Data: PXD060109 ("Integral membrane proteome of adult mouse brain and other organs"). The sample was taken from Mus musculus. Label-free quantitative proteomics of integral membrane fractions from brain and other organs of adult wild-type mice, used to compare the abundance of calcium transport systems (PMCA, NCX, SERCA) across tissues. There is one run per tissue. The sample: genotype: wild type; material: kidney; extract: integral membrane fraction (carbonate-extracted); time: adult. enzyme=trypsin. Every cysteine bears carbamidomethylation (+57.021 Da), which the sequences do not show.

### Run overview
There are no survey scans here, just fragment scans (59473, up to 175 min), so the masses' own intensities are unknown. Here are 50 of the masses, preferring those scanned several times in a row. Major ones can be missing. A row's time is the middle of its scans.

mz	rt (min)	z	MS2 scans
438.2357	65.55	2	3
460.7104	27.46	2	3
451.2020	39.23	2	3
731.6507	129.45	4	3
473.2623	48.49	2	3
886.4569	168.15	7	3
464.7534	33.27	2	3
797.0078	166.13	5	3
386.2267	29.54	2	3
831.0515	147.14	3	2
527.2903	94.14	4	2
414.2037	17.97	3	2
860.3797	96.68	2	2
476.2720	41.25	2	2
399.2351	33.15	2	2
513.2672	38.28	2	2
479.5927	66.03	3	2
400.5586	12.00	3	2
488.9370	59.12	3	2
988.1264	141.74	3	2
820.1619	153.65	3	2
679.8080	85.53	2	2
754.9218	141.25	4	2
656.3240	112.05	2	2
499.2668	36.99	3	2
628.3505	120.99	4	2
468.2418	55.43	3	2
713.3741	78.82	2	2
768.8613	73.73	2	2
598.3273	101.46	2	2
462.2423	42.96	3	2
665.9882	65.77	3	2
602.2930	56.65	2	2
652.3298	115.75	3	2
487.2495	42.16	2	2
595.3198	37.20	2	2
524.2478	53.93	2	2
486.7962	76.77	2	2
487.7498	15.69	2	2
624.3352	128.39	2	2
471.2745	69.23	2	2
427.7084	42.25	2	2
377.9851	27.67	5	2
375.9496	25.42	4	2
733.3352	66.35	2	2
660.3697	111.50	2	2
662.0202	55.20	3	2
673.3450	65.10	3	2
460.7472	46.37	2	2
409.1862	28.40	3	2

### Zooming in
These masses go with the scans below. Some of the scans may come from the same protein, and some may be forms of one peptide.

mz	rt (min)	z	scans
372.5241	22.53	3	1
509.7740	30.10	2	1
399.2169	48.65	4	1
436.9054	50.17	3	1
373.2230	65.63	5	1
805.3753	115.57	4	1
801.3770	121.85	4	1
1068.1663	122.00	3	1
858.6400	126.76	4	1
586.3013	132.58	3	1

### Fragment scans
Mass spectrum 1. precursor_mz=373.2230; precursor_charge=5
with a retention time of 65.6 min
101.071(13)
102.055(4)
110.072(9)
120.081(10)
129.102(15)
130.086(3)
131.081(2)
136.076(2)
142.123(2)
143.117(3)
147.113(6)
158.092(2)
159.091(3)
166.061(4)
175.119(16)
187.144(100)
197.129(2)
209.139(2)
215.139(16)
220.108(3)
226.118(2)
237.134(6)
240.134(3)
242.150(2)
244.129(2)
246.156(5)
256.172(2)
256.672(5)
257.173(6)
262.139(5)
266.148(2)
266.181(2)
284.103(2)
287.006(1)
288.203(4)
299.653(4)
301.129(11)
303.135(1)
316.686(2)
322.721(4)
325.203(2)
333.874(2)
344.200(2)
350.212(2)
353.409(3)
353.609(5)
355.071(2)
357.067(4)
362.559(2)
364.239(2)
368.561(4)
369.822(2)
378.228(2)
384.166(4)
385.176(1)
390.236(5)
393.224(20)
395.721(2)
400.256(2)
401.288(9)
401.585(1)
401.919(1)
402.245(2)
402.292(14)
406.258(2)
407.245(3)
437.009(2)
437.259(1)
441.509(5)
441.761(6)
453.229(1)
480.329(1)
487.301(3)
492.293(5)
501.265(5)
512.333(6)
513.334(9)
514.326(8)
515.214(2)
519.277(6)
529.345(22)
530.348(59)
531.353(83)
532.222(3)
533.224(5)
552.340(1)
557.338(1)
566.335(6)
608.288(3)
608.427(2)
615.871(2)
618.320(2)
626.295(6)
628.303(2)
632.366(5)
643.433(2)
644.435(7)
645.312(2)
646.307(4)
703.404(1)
Candidate peptides:
  VHLRPLKLDSALEKDK | 90%
Marked peaks: immonium E at 102.06, immonium H at 110.07, y1-H2O+ at 129.10, y1-NH3+ at 130.09, y1+ at 147.11, a2+ at 209.14, b2+ at 237.13, y2-H2O+ at 244.13, y2+ at 262.14, y5++ at 316.69, b3+ at 350.21, y15^5 at 353.41, y15^5 isotope at 353.61, prec-NH3^5 at 369.82, y3+ at 390.24, y7++ at 395.72, y8++ at 453.23, y4-H2O+ at 501.27, y4+ at 519.28, b11++ at 615.87, y5+ at 632.37, y6+ at 703.40

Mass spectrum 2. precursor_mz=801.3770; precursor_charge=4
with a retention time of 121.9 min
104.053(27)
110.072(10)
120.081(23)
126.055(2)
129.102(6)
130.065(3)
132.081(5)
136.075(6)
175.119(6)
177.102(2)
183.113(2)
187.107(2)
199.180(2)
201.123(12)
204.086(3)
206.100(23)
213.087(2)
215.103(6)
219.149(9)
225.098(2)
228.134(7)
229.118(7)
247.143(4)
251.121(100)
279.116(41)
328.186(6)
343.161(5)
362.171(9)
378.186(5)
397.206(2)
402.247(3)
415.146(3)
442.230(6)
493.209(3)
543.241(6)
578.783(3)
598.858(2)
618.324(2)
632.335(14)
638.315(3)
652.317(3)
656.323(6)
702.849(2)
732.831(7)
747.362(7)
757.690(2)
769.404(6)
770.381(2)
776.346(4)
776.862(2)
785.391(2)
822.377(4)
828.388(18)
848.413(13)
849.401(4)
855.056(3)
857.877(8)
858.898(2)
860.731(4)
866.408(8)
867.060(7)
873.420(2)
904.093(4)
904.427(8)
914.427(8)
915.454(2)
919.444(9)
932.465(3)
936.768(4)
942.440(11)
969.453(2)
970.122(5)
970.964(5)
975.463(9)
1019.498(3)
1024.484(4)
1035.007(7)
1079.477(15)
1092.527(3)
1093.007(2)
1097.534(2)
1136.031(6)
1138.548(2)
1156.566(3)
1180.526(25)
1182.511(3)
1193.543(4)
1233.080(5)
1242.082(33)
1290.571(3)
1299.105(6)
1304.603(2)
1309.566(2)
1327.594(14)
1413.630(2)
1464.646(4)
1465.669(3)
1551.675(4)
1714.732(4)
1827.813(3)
Candidate peptides:
  MFVDLNPDSDKIIYSHFTCATDTENIR | 99%
Marked peaks: immonium M at 104.05, immonium H at 110.07, immonium F at 120.08, immonium Y at 136.08, y1+ at 175.12, internal VD-CO at 187.11, internal DL-CO at 201.12, internal PD at 213.09, internal VD at 215.10, internal FV-CO at 219.15, internal SH at 225.10, internal LN at 228.13, internal DL at 229.12, internal FV at 247.14, a2+ at 251.12, b2+ at 279.12, internal VDL at 328.19, internal DLN at 343.16, internal FVD at 362.17, b3+ at 378.19, y3+ at 402.25, internal PDSD at 415.15, internal VDLN at 442.23, b4+ at 493.21, internal PDSDK at 543.24, y5+ at 632.34, internal PDSDKI at 656.32, y12++ at 732.83, y6+ at 747.36, y19+++ at 757.69, y13++ at 776.35, y21+++ at 828.39, y7+ at 848.41, y14++ at 857.88, y22+++ at 866.41, y23+++ at 904.09, y23+++ isotope at 904.43, y15++ at 914.43, y8+ at 919.44, y24+++ at 942.44, y16++ at 970.96, y25+++ at 975.46, y26+++ at 1024.48, y17++ at 1035.01, y9+ at 1079.48, y18++ at 1092.53, y19++ at 1136.03, y10+ at 1180.53, y20++ at 1193.54, y21-H2O++ at 1233.08, y21++ at 1242.08, y22-NH3++ at 1290.57, y22++ at 1299.11, y11-H2O+ at 1309.57, y11+ at 1327.59, y12+ at 1464.65, y13+ at 1551.68, y14+ at 1714.73, y15+ at 1827.81

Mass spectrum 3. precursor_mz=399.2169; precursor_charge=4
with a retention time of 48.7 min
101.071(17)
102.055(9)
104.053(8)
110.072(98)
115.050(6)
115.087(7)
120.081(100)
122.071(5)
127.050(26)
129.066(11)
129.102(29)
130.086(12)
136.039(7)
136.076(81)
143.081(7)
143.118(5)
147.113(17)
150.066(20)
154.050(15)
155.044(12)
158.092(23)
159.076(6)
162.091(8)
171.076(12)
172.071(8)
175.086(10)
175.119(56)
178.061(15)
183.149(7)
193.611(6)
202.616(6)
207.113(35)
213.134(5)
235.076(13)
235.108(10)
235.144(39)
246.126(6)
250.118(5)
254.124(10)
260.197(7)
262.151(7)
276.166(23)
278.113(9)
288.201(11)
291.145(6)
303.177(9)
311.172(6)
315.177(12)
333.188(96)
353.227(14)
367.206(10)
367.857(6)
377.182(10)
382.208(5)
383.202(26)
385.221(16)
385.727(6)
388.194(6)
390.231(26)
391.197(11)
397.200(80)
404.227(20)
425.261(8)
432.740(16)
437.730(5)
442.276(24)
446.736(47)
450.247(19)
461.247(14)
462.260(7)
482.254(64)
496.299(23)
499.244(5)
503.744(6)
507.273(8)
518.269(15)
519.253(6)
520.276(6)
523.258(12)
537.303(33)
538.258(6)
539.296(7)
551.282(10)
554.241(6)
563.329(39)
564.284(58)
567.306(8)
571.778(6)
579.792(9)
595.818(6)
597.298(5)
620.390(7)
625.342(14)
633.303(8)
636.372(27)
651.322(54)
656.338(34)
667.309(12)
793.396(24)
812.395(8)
Candidate peptides:
  ERELQHVALGGAGTR | 99%
Marked peaks: immonium Q at 101.07, a1+ at 102.06, immonium H at 110.07, y1-NH3+ at 158.09, y1+ at 175.12, y4-H2O++ at 193.61, y4++ at 202.62, y2+ at 276.17, y3-H2O+ at 315.18, y3+ at 333.19, b6-H2O++ at 388.19, b6++ at 397.20, y4+ at 404.23, b7-H2O++ at 437.73, b7++ at 446.74, y5+ at 461.25, b8++ at 482.25, y6+ at 518.27, b10++ at 567.31, b11++ at 595.82, b5+ at 656.34, b6+ at 793.40
Likely also present: IGNPLDRDTNHGPQNHEAHLR, charge 6, m/z 399.37; its peaks: y2+ at 288.20, b4+ at 382.21, y3+ at 425.26, y4+ at 496.30, y5+ at 625.34

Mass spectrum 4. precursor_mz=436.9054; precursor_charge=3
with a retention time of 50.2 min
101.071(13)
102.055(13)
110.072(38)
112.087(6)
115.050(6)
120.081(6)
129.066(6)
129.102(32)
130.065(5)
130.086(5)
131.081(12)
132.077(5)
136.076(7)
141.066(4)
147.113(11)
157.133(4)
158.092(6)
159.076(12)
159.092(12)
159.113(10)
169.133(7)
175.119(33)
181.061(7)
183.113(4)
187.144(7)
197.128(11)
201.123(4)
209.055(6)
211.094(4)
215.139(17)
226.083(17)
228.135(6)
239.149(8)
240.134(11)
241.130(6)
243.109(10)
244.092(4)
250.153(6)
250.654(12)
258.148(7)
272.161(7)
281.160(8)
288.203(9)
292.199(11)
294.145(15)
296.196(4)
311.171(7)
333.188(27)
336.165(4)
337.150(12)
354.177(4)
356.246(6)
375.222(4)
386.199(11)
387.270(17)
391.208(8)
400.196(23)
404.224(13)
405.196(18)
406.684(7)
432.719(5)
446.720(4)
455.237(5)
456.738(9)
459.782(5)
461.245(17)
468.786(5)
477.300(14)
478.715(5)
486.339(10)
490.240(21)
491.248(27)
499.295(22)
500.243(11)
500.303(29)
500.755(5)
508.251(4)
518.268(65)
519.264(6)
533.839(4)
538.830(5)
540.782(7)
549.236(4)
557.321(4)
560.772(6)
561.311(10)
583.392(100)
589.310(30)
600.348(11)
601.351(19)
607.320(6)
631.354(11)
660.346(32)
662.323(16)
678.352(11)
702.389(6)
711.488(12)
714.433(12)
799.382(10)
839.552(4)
Against scan 3, this peptide measures about 285.14 Da lighter. The peaks in common include scan 3's y1+, y3+, y4+, y5+ and y6+. Moved by the same mass: that scan's b6+ to 508.25 (b4+ here).
Candidate peptides:
  ELQHVALGGAGTR | 99%
Marked peaks: immonium Q at 101.07, a1+ at 102.06, immonium H at 110.07, immonium R-NH3 at 112.09, y1-NH3+ at 158.09, y1+ at 175.12, a2+ at 215.14, internal LGG at 228.14, internal GGAG at 243.11, y3+ at 333.19, y4+ at 404.22, y5+ at 461.25, b4-H2O+ at 490.24, b4+ at 508.25, y6+ at 518.27, b5-H2O+ at 589.31, b5+ at 607.32, y7+ at 631.35, b6-H2O+ at 660.35, b6+ at 678.35, y8+ at 702.39

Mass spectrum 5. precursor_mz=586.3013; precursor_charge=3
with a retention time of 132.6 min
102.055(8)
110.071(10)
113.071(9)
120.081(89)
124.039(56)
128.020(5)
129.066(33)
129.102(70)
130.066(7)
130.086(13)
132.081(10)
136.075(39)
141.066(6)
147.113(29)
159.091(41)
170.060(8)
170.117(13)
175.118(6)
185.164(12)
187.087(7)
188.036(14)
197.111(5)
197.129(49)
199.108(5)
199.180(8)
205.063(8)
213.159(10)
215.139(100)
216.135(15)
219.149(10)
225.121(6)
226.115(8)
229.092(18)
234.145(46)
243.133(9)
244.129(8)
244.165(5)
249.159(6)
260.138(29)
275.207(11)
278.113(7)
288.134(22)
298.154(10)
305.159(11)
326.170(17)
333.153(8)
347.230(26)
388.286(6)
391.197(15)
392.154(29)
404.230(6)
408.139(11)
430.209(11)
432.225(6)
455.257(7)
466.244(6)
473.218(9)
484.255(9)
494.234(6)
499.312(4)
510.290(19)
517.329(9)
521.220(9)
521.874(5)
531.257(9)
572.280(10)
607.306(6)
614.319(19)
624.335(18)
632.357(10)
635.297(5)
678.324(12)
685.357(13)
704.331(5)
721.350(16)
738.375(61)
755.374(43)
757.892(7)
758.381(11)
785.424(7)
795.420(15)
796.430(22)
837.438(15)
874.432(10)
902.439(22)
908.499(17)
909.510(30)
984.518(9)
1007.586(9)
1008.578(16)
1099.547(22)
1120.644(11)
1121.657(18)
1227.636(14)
Candidate peptides:
  EITWKDFVNNYLSK | 99%
Marked peaks: a1+ at 102.06, immonium F at 120.08, y1-H2O+ at 129.10, y1-NH3+ at 130.09, immonium Y at 136.08, y1+ at 147.11, immonium W at 159.09, a2+ at 215.14, y2-H2O+ at 216.14, b2-H2O+ at 225.12, internal NN at 229.09, y2+ at 234.15, b2+ at 243.13, internal KD at 244.13, internal TW-CO at 260.14, internal NY at 278.11, internal TW at 288.13, b3-H2O+ at 326.17, y3+ at 347.23, internal KDF at 391.20, internal NNY at 392.15, internal WKD at 430.21, y8-NH3++ at 484.26, y4+ at 510.29, internal TWKD at 531.26, y5-NH3+ at 607.31, y10++ at 614.32, y5+ at 624.34, y6-NH3+ at 721.35, y6+ at 738.38, b6-H2O+ at 755.37, y12++ at 757.89, y7+ at 837.44, b7-H2O+ at 902.44, y8+ at 984.52, y9+ at 1099.55, y10+ at 1227.64

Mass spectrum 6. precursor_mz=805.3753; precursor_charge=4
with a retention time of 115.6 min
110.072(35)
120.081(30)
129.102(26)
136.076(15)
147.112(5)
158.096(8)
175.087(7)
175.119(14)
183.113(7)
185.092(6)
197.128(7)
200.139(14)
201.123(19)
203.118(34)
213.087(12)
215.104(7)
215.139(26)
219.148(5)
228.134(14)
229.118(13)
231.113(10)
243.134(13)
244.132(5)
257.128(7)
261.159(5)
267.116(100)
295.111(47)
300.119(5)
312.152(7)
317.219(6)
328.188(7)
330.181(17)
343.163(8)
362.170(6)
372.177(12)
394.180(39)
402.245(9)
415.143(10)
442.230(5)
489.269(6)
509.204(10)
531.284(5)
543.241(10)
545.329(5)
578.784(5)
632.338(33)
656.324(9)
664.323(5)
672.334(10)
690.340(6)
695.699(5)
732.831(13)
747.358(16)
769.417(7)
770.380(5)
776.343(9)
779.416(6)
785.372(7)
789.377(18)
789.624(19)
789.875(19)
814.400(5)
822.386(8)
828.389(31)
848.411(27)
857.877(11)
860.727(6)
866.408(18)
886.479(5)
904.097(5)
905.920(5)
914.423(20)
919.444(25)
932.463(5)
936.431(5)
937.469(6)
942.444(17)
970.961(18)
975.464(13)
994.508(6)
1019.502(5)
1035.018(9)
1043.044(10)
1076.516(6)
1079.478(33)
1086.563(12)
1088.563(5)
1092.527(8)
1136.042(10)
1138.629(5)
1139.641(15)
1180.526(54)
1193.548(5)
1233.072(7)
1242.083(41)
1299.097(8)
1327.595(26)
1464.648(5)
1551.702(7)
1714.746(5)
Against scan 2, this peptide measures about 15.99 Da heavier. The peaks in common include that scan's y20++, y21++, y21+++, y22++, y22+++, y23+++, y24+++ and y25+++. Moved by the same mass: that scan's b2+ to 295.11, b3+ to 394.18, b4+ to 509.20.
Candidate peptides:
  M[Oxidation]FVDLNPDSDKIIYSHFTCATDTENIR | 99%
Marked peaks: immonium H at 110.07, immonium F at 120.08, immonium Y at 136.08, y1+ at 175.12, internal PD-CO at 185.09, internal LN-CO at 200.14, internal DL-CO at 201.12, internal PD at 213.09, internal VD at 215.10, internal LN at 228.13, internal DL at 229.12, b2-CH4SO+ at 231.11, a2+ at 267.12, b2+ at 295.11, internal PDS at 300.12, internal VDL at 328.19, b3-CH4SO+ at 330.18, internal DLN at 343.16, internal FVD at 362.17, b3+ at 394.18, y3+ at 402.25, internal PDSD at 415.14, internal VDLN at 442.23, b4+ at 509.20, y4+ at 531.28, internal PDSDK at 543.24, y5+ at 632.34, internal PDSDKI at 656.32, b6-CH4SO+ at 672.33, y17+++ at 690.34, y12++ at 732.83, y6+ at 747.36, y13++ at 776.34, prec-CH4SO++++ at 789.38, prec-CH4SO++++ isotope at 789.62, prec-CH4SO++++ 2nd isotope at 789.88, y21+++ at 828.39, y7+ at 848.41, y14++ at 857.88, y22+++ at 866.41, y23+++ at 904.10, y15-NH3++ at 905.92, y15++ at 914.42, y8+ at 919.44, y24+++ at 942.44, y16++ at 970.96, y25+++ at 975.46, y17++ at 1035.02, y9+ at 1079.48, y18++ at 1092.53, y19++ at 1136.04, y10+ at 1180.53, y20++ at 1193.55, y21-H2O++ at 1233.07, y21++ at 1242.08, y22++ at 1299.10, y11+ at 1327.60, y12+ at 1464.65, y13+ at 1551.70, y14+ at 1714.75

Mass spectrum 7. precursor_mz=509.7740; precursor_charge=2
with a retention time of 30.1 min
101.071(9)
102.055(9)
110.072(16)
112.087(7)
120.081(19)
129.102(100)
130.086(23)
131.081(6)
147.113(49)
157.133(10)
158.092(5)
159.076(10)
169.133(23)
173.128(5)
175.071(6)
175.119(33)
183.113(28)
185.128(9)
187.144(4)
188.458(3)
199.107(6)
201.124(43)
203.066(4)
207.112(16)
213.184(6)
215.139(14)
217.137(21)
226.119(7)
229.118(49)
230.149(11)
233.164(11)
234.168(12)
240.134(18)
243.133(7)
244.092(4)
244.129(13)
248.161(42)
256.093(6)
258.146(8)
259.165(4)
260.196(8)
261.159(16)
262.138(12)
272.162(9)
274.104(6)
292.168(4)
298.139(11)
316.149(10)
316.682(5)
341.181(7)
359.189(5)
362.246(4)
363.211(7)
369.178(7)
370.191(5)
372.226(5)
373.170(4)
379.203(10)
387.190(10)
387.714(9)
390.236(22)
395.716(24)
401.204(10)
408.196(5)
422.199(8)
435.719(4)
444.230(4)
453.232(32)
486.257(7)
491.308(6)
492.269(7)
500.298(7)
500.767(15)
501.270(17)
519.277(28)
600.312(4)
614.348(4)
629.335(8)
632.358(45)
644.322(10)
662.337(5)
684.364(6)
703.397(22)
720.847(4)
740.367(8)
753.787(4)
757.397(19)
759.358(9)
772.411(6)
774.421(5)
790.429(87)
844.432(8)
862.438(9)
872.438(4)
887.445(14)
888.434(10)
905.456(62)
Against scan 1, the neutral mass is about 843.55 Da lighter. The peaks in common include that scan's y2+, y3+, y4+, y5+, y5++, y6+, y7++ and y8++.
Candidate peptides:
  LDSALEKDK | 99%
Marked peaks: immonium E at 102.06, y1-H2O+ at 129.10, y1-NH3+ at 130.09, internal SA-CO at 131.08, y1+ at 147.11, internal AL-CO at 157.13, internal SA at 159.08, internal DS-CO at 175.07, internal AL at 185.13, a2+ at 201.12, internal DS at 203.07, internal LE-CO at 215.14, b2+ at 229.12, internal EK-CO at 230.15, internal EK-H2O at 240.13, internal LE at 243.13, y2-H2O+ at 244.13, internal DSA-H2O at 256.09, internal EK at 258.15, y2+ at 262.14, internal SAL at 272.16, internal DSA at 274.10, b3-H2O+ at 298.14, b3+ at 316.15, y5++ at 316.68, a4+ at 359.19, b4-H2O+ at 369.18, y3-H2O+ at 372.23, internal EKD at 373.17, b7++ at 379.20, b4+ at 387.19, y3+ at 390.24, y7++ at 395.72, internal SALE at 401.20, y8-H2O++ at 444.23, y8++ at 453.23, internal LEKD at 486.26, prec-H2O++ at 500.77, prec-H2O++ isotope at 501.27, y4+ at 519.28, y5-H2O+ at 614.35, y5+ at 632.36, y6+ at 703.40, b7+ at 757.40, y7-H2O+ at 772.41, y7+ at 790.43, b8+ at 872.44, y8-H2O+ at 887.45, y8-NH3+ at 888.43, y8+ at 905.46

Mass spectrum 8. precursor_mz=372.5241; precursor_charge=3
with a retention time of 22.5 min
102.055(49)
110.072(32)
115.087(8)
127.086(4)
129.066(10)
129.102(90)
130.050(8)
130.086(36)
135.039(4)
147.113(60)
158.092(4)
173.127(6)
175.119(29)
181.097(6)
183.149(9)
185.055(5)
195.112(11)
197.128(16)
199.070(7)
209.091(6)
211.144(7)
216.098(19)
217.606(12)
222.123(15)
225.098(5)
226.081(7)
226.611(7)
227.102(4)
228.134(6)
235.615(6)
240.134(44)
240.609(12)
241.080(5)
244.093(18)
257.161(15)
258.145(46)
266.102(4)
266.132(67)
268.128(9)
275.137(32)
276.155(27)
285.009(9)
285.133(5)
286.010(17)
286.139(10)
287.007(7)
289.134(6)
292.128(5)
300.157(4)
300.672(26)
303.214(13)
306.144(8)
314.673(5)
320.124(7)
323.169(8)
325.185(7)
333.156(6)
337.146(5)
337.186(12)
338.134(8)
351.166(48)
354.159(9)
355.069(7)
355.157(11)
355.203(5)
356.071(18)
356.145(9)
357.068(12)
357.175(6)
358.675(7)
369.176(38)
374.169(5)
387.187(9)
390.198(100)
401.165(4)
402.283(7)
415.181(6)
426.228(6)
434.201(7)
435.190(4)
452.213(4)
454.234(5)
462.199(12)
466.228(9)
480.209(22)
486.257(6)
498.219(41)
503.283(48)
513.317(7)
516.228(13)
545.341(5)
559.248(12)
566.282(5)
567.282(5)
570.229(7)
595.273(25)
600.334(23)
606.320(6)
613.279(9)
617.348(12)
Candidate peptides:
  EKEEPLNEK | 99%
Marked peaks: a1+ at 102.06, y1-H2O+ at 129.10, y1-NH3+ at 130.09, y1+ at 147.11, b2-H2O+ at 240.13, b2+ at 258.15, y2+ at 276.16, y5++ at 300.67, internal PLN at 325.19, internal EEP-H2O at 338.13, internal EEP at 356.15, internal LNE at 357.18, b3-H2O+ at 369.18, b3+ at 387.19, y3+ at 390.20, y4-NH3+ at 486.26, b4-H2O+ at 498.22, y4+ at 503.28, b4+ at 516.23, b5-H2O+ at 595.27, y5+ at 600.33, b5+ at 613.28

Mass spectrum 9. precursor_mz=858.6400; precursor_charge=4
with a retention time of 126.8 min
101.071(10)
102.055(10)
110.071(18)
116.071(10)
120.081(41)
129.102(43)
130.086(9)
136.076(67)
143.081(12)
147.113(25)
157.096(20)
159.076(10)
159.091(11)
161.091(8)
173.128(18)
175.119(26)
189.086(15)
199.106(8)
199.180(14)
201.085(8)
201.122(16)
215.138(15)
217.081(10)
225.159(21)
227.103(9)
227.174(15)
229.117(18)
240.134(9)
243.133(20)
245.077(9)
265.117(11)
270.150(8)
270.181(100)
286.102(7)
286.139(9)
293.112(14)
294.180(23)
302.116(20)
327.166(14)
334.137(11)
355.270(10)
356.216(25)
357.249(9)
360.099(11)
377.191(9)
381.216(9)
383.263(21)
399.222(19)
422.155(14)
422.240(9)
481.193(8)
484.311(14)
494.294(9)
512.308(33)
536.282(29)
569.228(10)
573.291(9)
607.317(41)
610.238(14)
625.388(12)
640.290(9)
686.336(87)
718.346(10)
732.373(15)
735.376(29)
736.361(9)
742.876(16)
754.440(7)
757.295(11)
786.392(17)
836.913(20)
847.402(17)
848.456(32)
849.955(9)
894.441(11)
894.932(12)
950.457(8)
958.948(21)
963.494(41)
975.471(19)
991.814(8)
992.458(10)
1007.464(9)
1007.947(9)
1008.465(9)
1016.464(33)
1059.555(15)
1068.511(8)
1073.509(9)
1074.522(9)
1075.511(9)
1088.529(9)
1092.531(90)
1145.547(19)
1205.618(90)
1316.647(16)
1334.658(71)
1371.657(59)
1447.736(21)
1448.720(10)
Candidate peptides:
  STYEEFVEGTGSLDEDTSLPEGLQDWNKER | 99%
Marked peaks: immonium Q at 101.07, immonium E at 102.06, immonium F at 120.08, immonium Y at 136.08, immonium W at 159.09, a2+ at 161.09, y1+ at 175.12, b2+ at 189.09, internal VEG at 286.14, b3-H2O+ at 334.14, internal DED at 360.10, internal TSLP at 399.22, internal YEE at 422.16, b4+ at 481.19, y9++ at 573.29, b5+ at 610.24, internal PEGLQD at 640.29, y11++ at 686.34, y5+ at 732.37, y12++ at 742.88, b6+ at 757.30, y13++ at 786.39, y14++ at 836.91, y6+ at 847.40, y15++ at 894.44, y16++ at 958.95, y7+ at 975.47, y17-H2O++ at 1007.46, y17-NH3++ at 1007.95, y17++ at 1016.46, y8+ at 1088.53, y9+ at 1145.55, y11+ at 1371.66

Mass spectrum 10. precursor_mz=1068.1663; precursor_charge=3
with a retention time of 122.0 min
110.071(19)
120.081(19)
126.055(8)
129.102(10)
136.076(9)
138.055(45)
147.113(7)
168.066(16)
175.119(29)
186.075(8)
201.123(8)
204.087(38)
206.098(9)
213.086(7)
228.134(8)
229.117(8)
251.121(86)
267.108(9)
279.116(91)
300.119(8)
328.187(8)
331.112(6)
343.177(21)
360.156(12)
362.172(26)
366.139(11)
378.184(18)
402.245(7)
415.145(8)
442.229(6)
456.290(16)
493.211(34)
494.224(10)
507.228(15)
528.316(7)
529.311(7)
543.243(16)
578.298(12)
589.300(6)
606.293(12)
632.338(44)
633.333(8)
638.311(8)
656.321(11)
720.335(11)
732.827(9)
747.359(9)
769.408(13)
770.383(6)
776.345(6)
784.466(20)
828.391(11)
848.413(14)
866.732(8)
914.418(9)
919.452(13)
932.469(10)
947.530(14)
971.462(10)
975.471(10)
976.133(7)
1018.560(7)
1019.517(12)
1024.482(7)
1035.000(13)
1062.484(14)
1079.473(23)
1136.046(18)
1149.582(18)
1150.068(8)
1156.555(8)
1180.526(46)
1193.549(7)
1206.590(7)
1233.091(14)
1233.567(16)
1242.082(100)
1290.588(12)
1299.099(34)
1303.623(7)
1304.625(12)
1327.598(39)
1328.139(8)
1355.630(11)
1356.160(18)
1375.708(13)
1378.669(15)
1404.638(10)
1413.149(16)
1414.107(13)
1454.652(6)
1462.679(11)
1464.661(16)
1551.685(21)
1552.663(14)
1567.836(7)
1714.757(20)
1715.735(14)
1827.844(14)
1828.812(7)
Same neutral mass as scan 2, at another charge and at about the same time. The peaks in common include that scan's y15+, y15++, y17++, y19++, y20++, y21++, y22++ and y26+++.
Candidate peptides:
  MFVDLNPDSDKIIYSHFTCATDTENIR | 99%
Marked peaks: immonium H at 110.07, immonium F at 120.08, immonium Y at 136.08, y1+ at 175.12, internal DL-CO at 201.12, internal PD at 213.09, internal LN at 228.13, internal DL at 229.12, a2+ at 251.12, b2+ at 279.12, internal PDS at 300.12, internal VDL at 328.19, internal FVD at 362.17, b3+ at 378.18, y3+ at 402.25, internal PDSD at 415.15, internal VDLN at 442.23, b4+ at 493.21, internal PDSDK at 543.24, a5+ at 578.30, b5+ at 606.29, y5+ at 632.34, internal PDSDKI at 656.32, b6+ at 720.34, y12++ at 732.83, y6+ at 747.36, y13++ at 776.35, y7+ at 848.41, y15++ at 914.42, y8+ at 919.45, y26+++ at 1024.48, y17++ at 1035.00, prec-NH3+++ at 1062.48, y9+ at 1079.47, y19++ at 1136.05, y10+ at 1180.53, y20++ at 1193.55, y21-H2O++ at 1233.09, y21-NH3++ at 1233.57, y21++ at 1242.08, y22-NH3++ at 1290.59, y22++ at 1299.10, y11+ at 1327.60, y23++ at 1355.63, y24-NH3++ at 1404.64, y24++ at 1413.15, y25++ at 1462.68, y12+ at 1464.66, y13+ at 1551.69, y14+ at 1714.76, y15+ at 1827.84

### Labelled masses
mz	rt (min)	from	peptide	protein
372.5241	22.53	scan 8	EKEEPLNEK	Afg3l2
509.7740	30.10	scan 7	LDSALEKDK	Afg3l2
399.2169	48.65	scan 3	ERELQHVALGGAGTR	Scamp3
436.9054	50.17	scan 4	ELQHVALGGAGTR	Scamp3
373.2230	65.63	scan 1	VHLRPLKLDSALEKDK	Afg3l2
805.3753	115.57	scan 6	M[Oxidation]FVDLNPDSDKIIYSHFTCATDTENIR	Gnaq (or a close relative)
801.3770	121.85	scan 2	MFVDLNPDSDKIIYSHFTCATDTENIR	Gnaq (or a close relative)
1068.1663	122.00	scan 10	MFVDLNPDSDKIIYSHFTCATDTENIR	Gnaq (or a close relative)
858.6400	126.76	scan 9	STYEEFVEGTGSLDEDTSLPEGLQDWNKER	Afg3l2
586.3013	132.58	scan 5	EITWKDFVNNYLSK	Afg3l2

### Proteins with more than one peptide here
- Scans 1, 5, 7, 8 and 9: 5 peptides of Mitochondrial inner membrane m-AAA protease component AFG3L2 (Afg3l2, Q8JZQ2). These scans cover residues 168-181, 488-503, 753-782 and 791-799 of its 802 residues.
- Scans 3 and 4: 2 peptides of Secretory carrier-associated membrane protein 3 (Scamp3, O35609). These scans cover residues 119-133 of its 349 residues.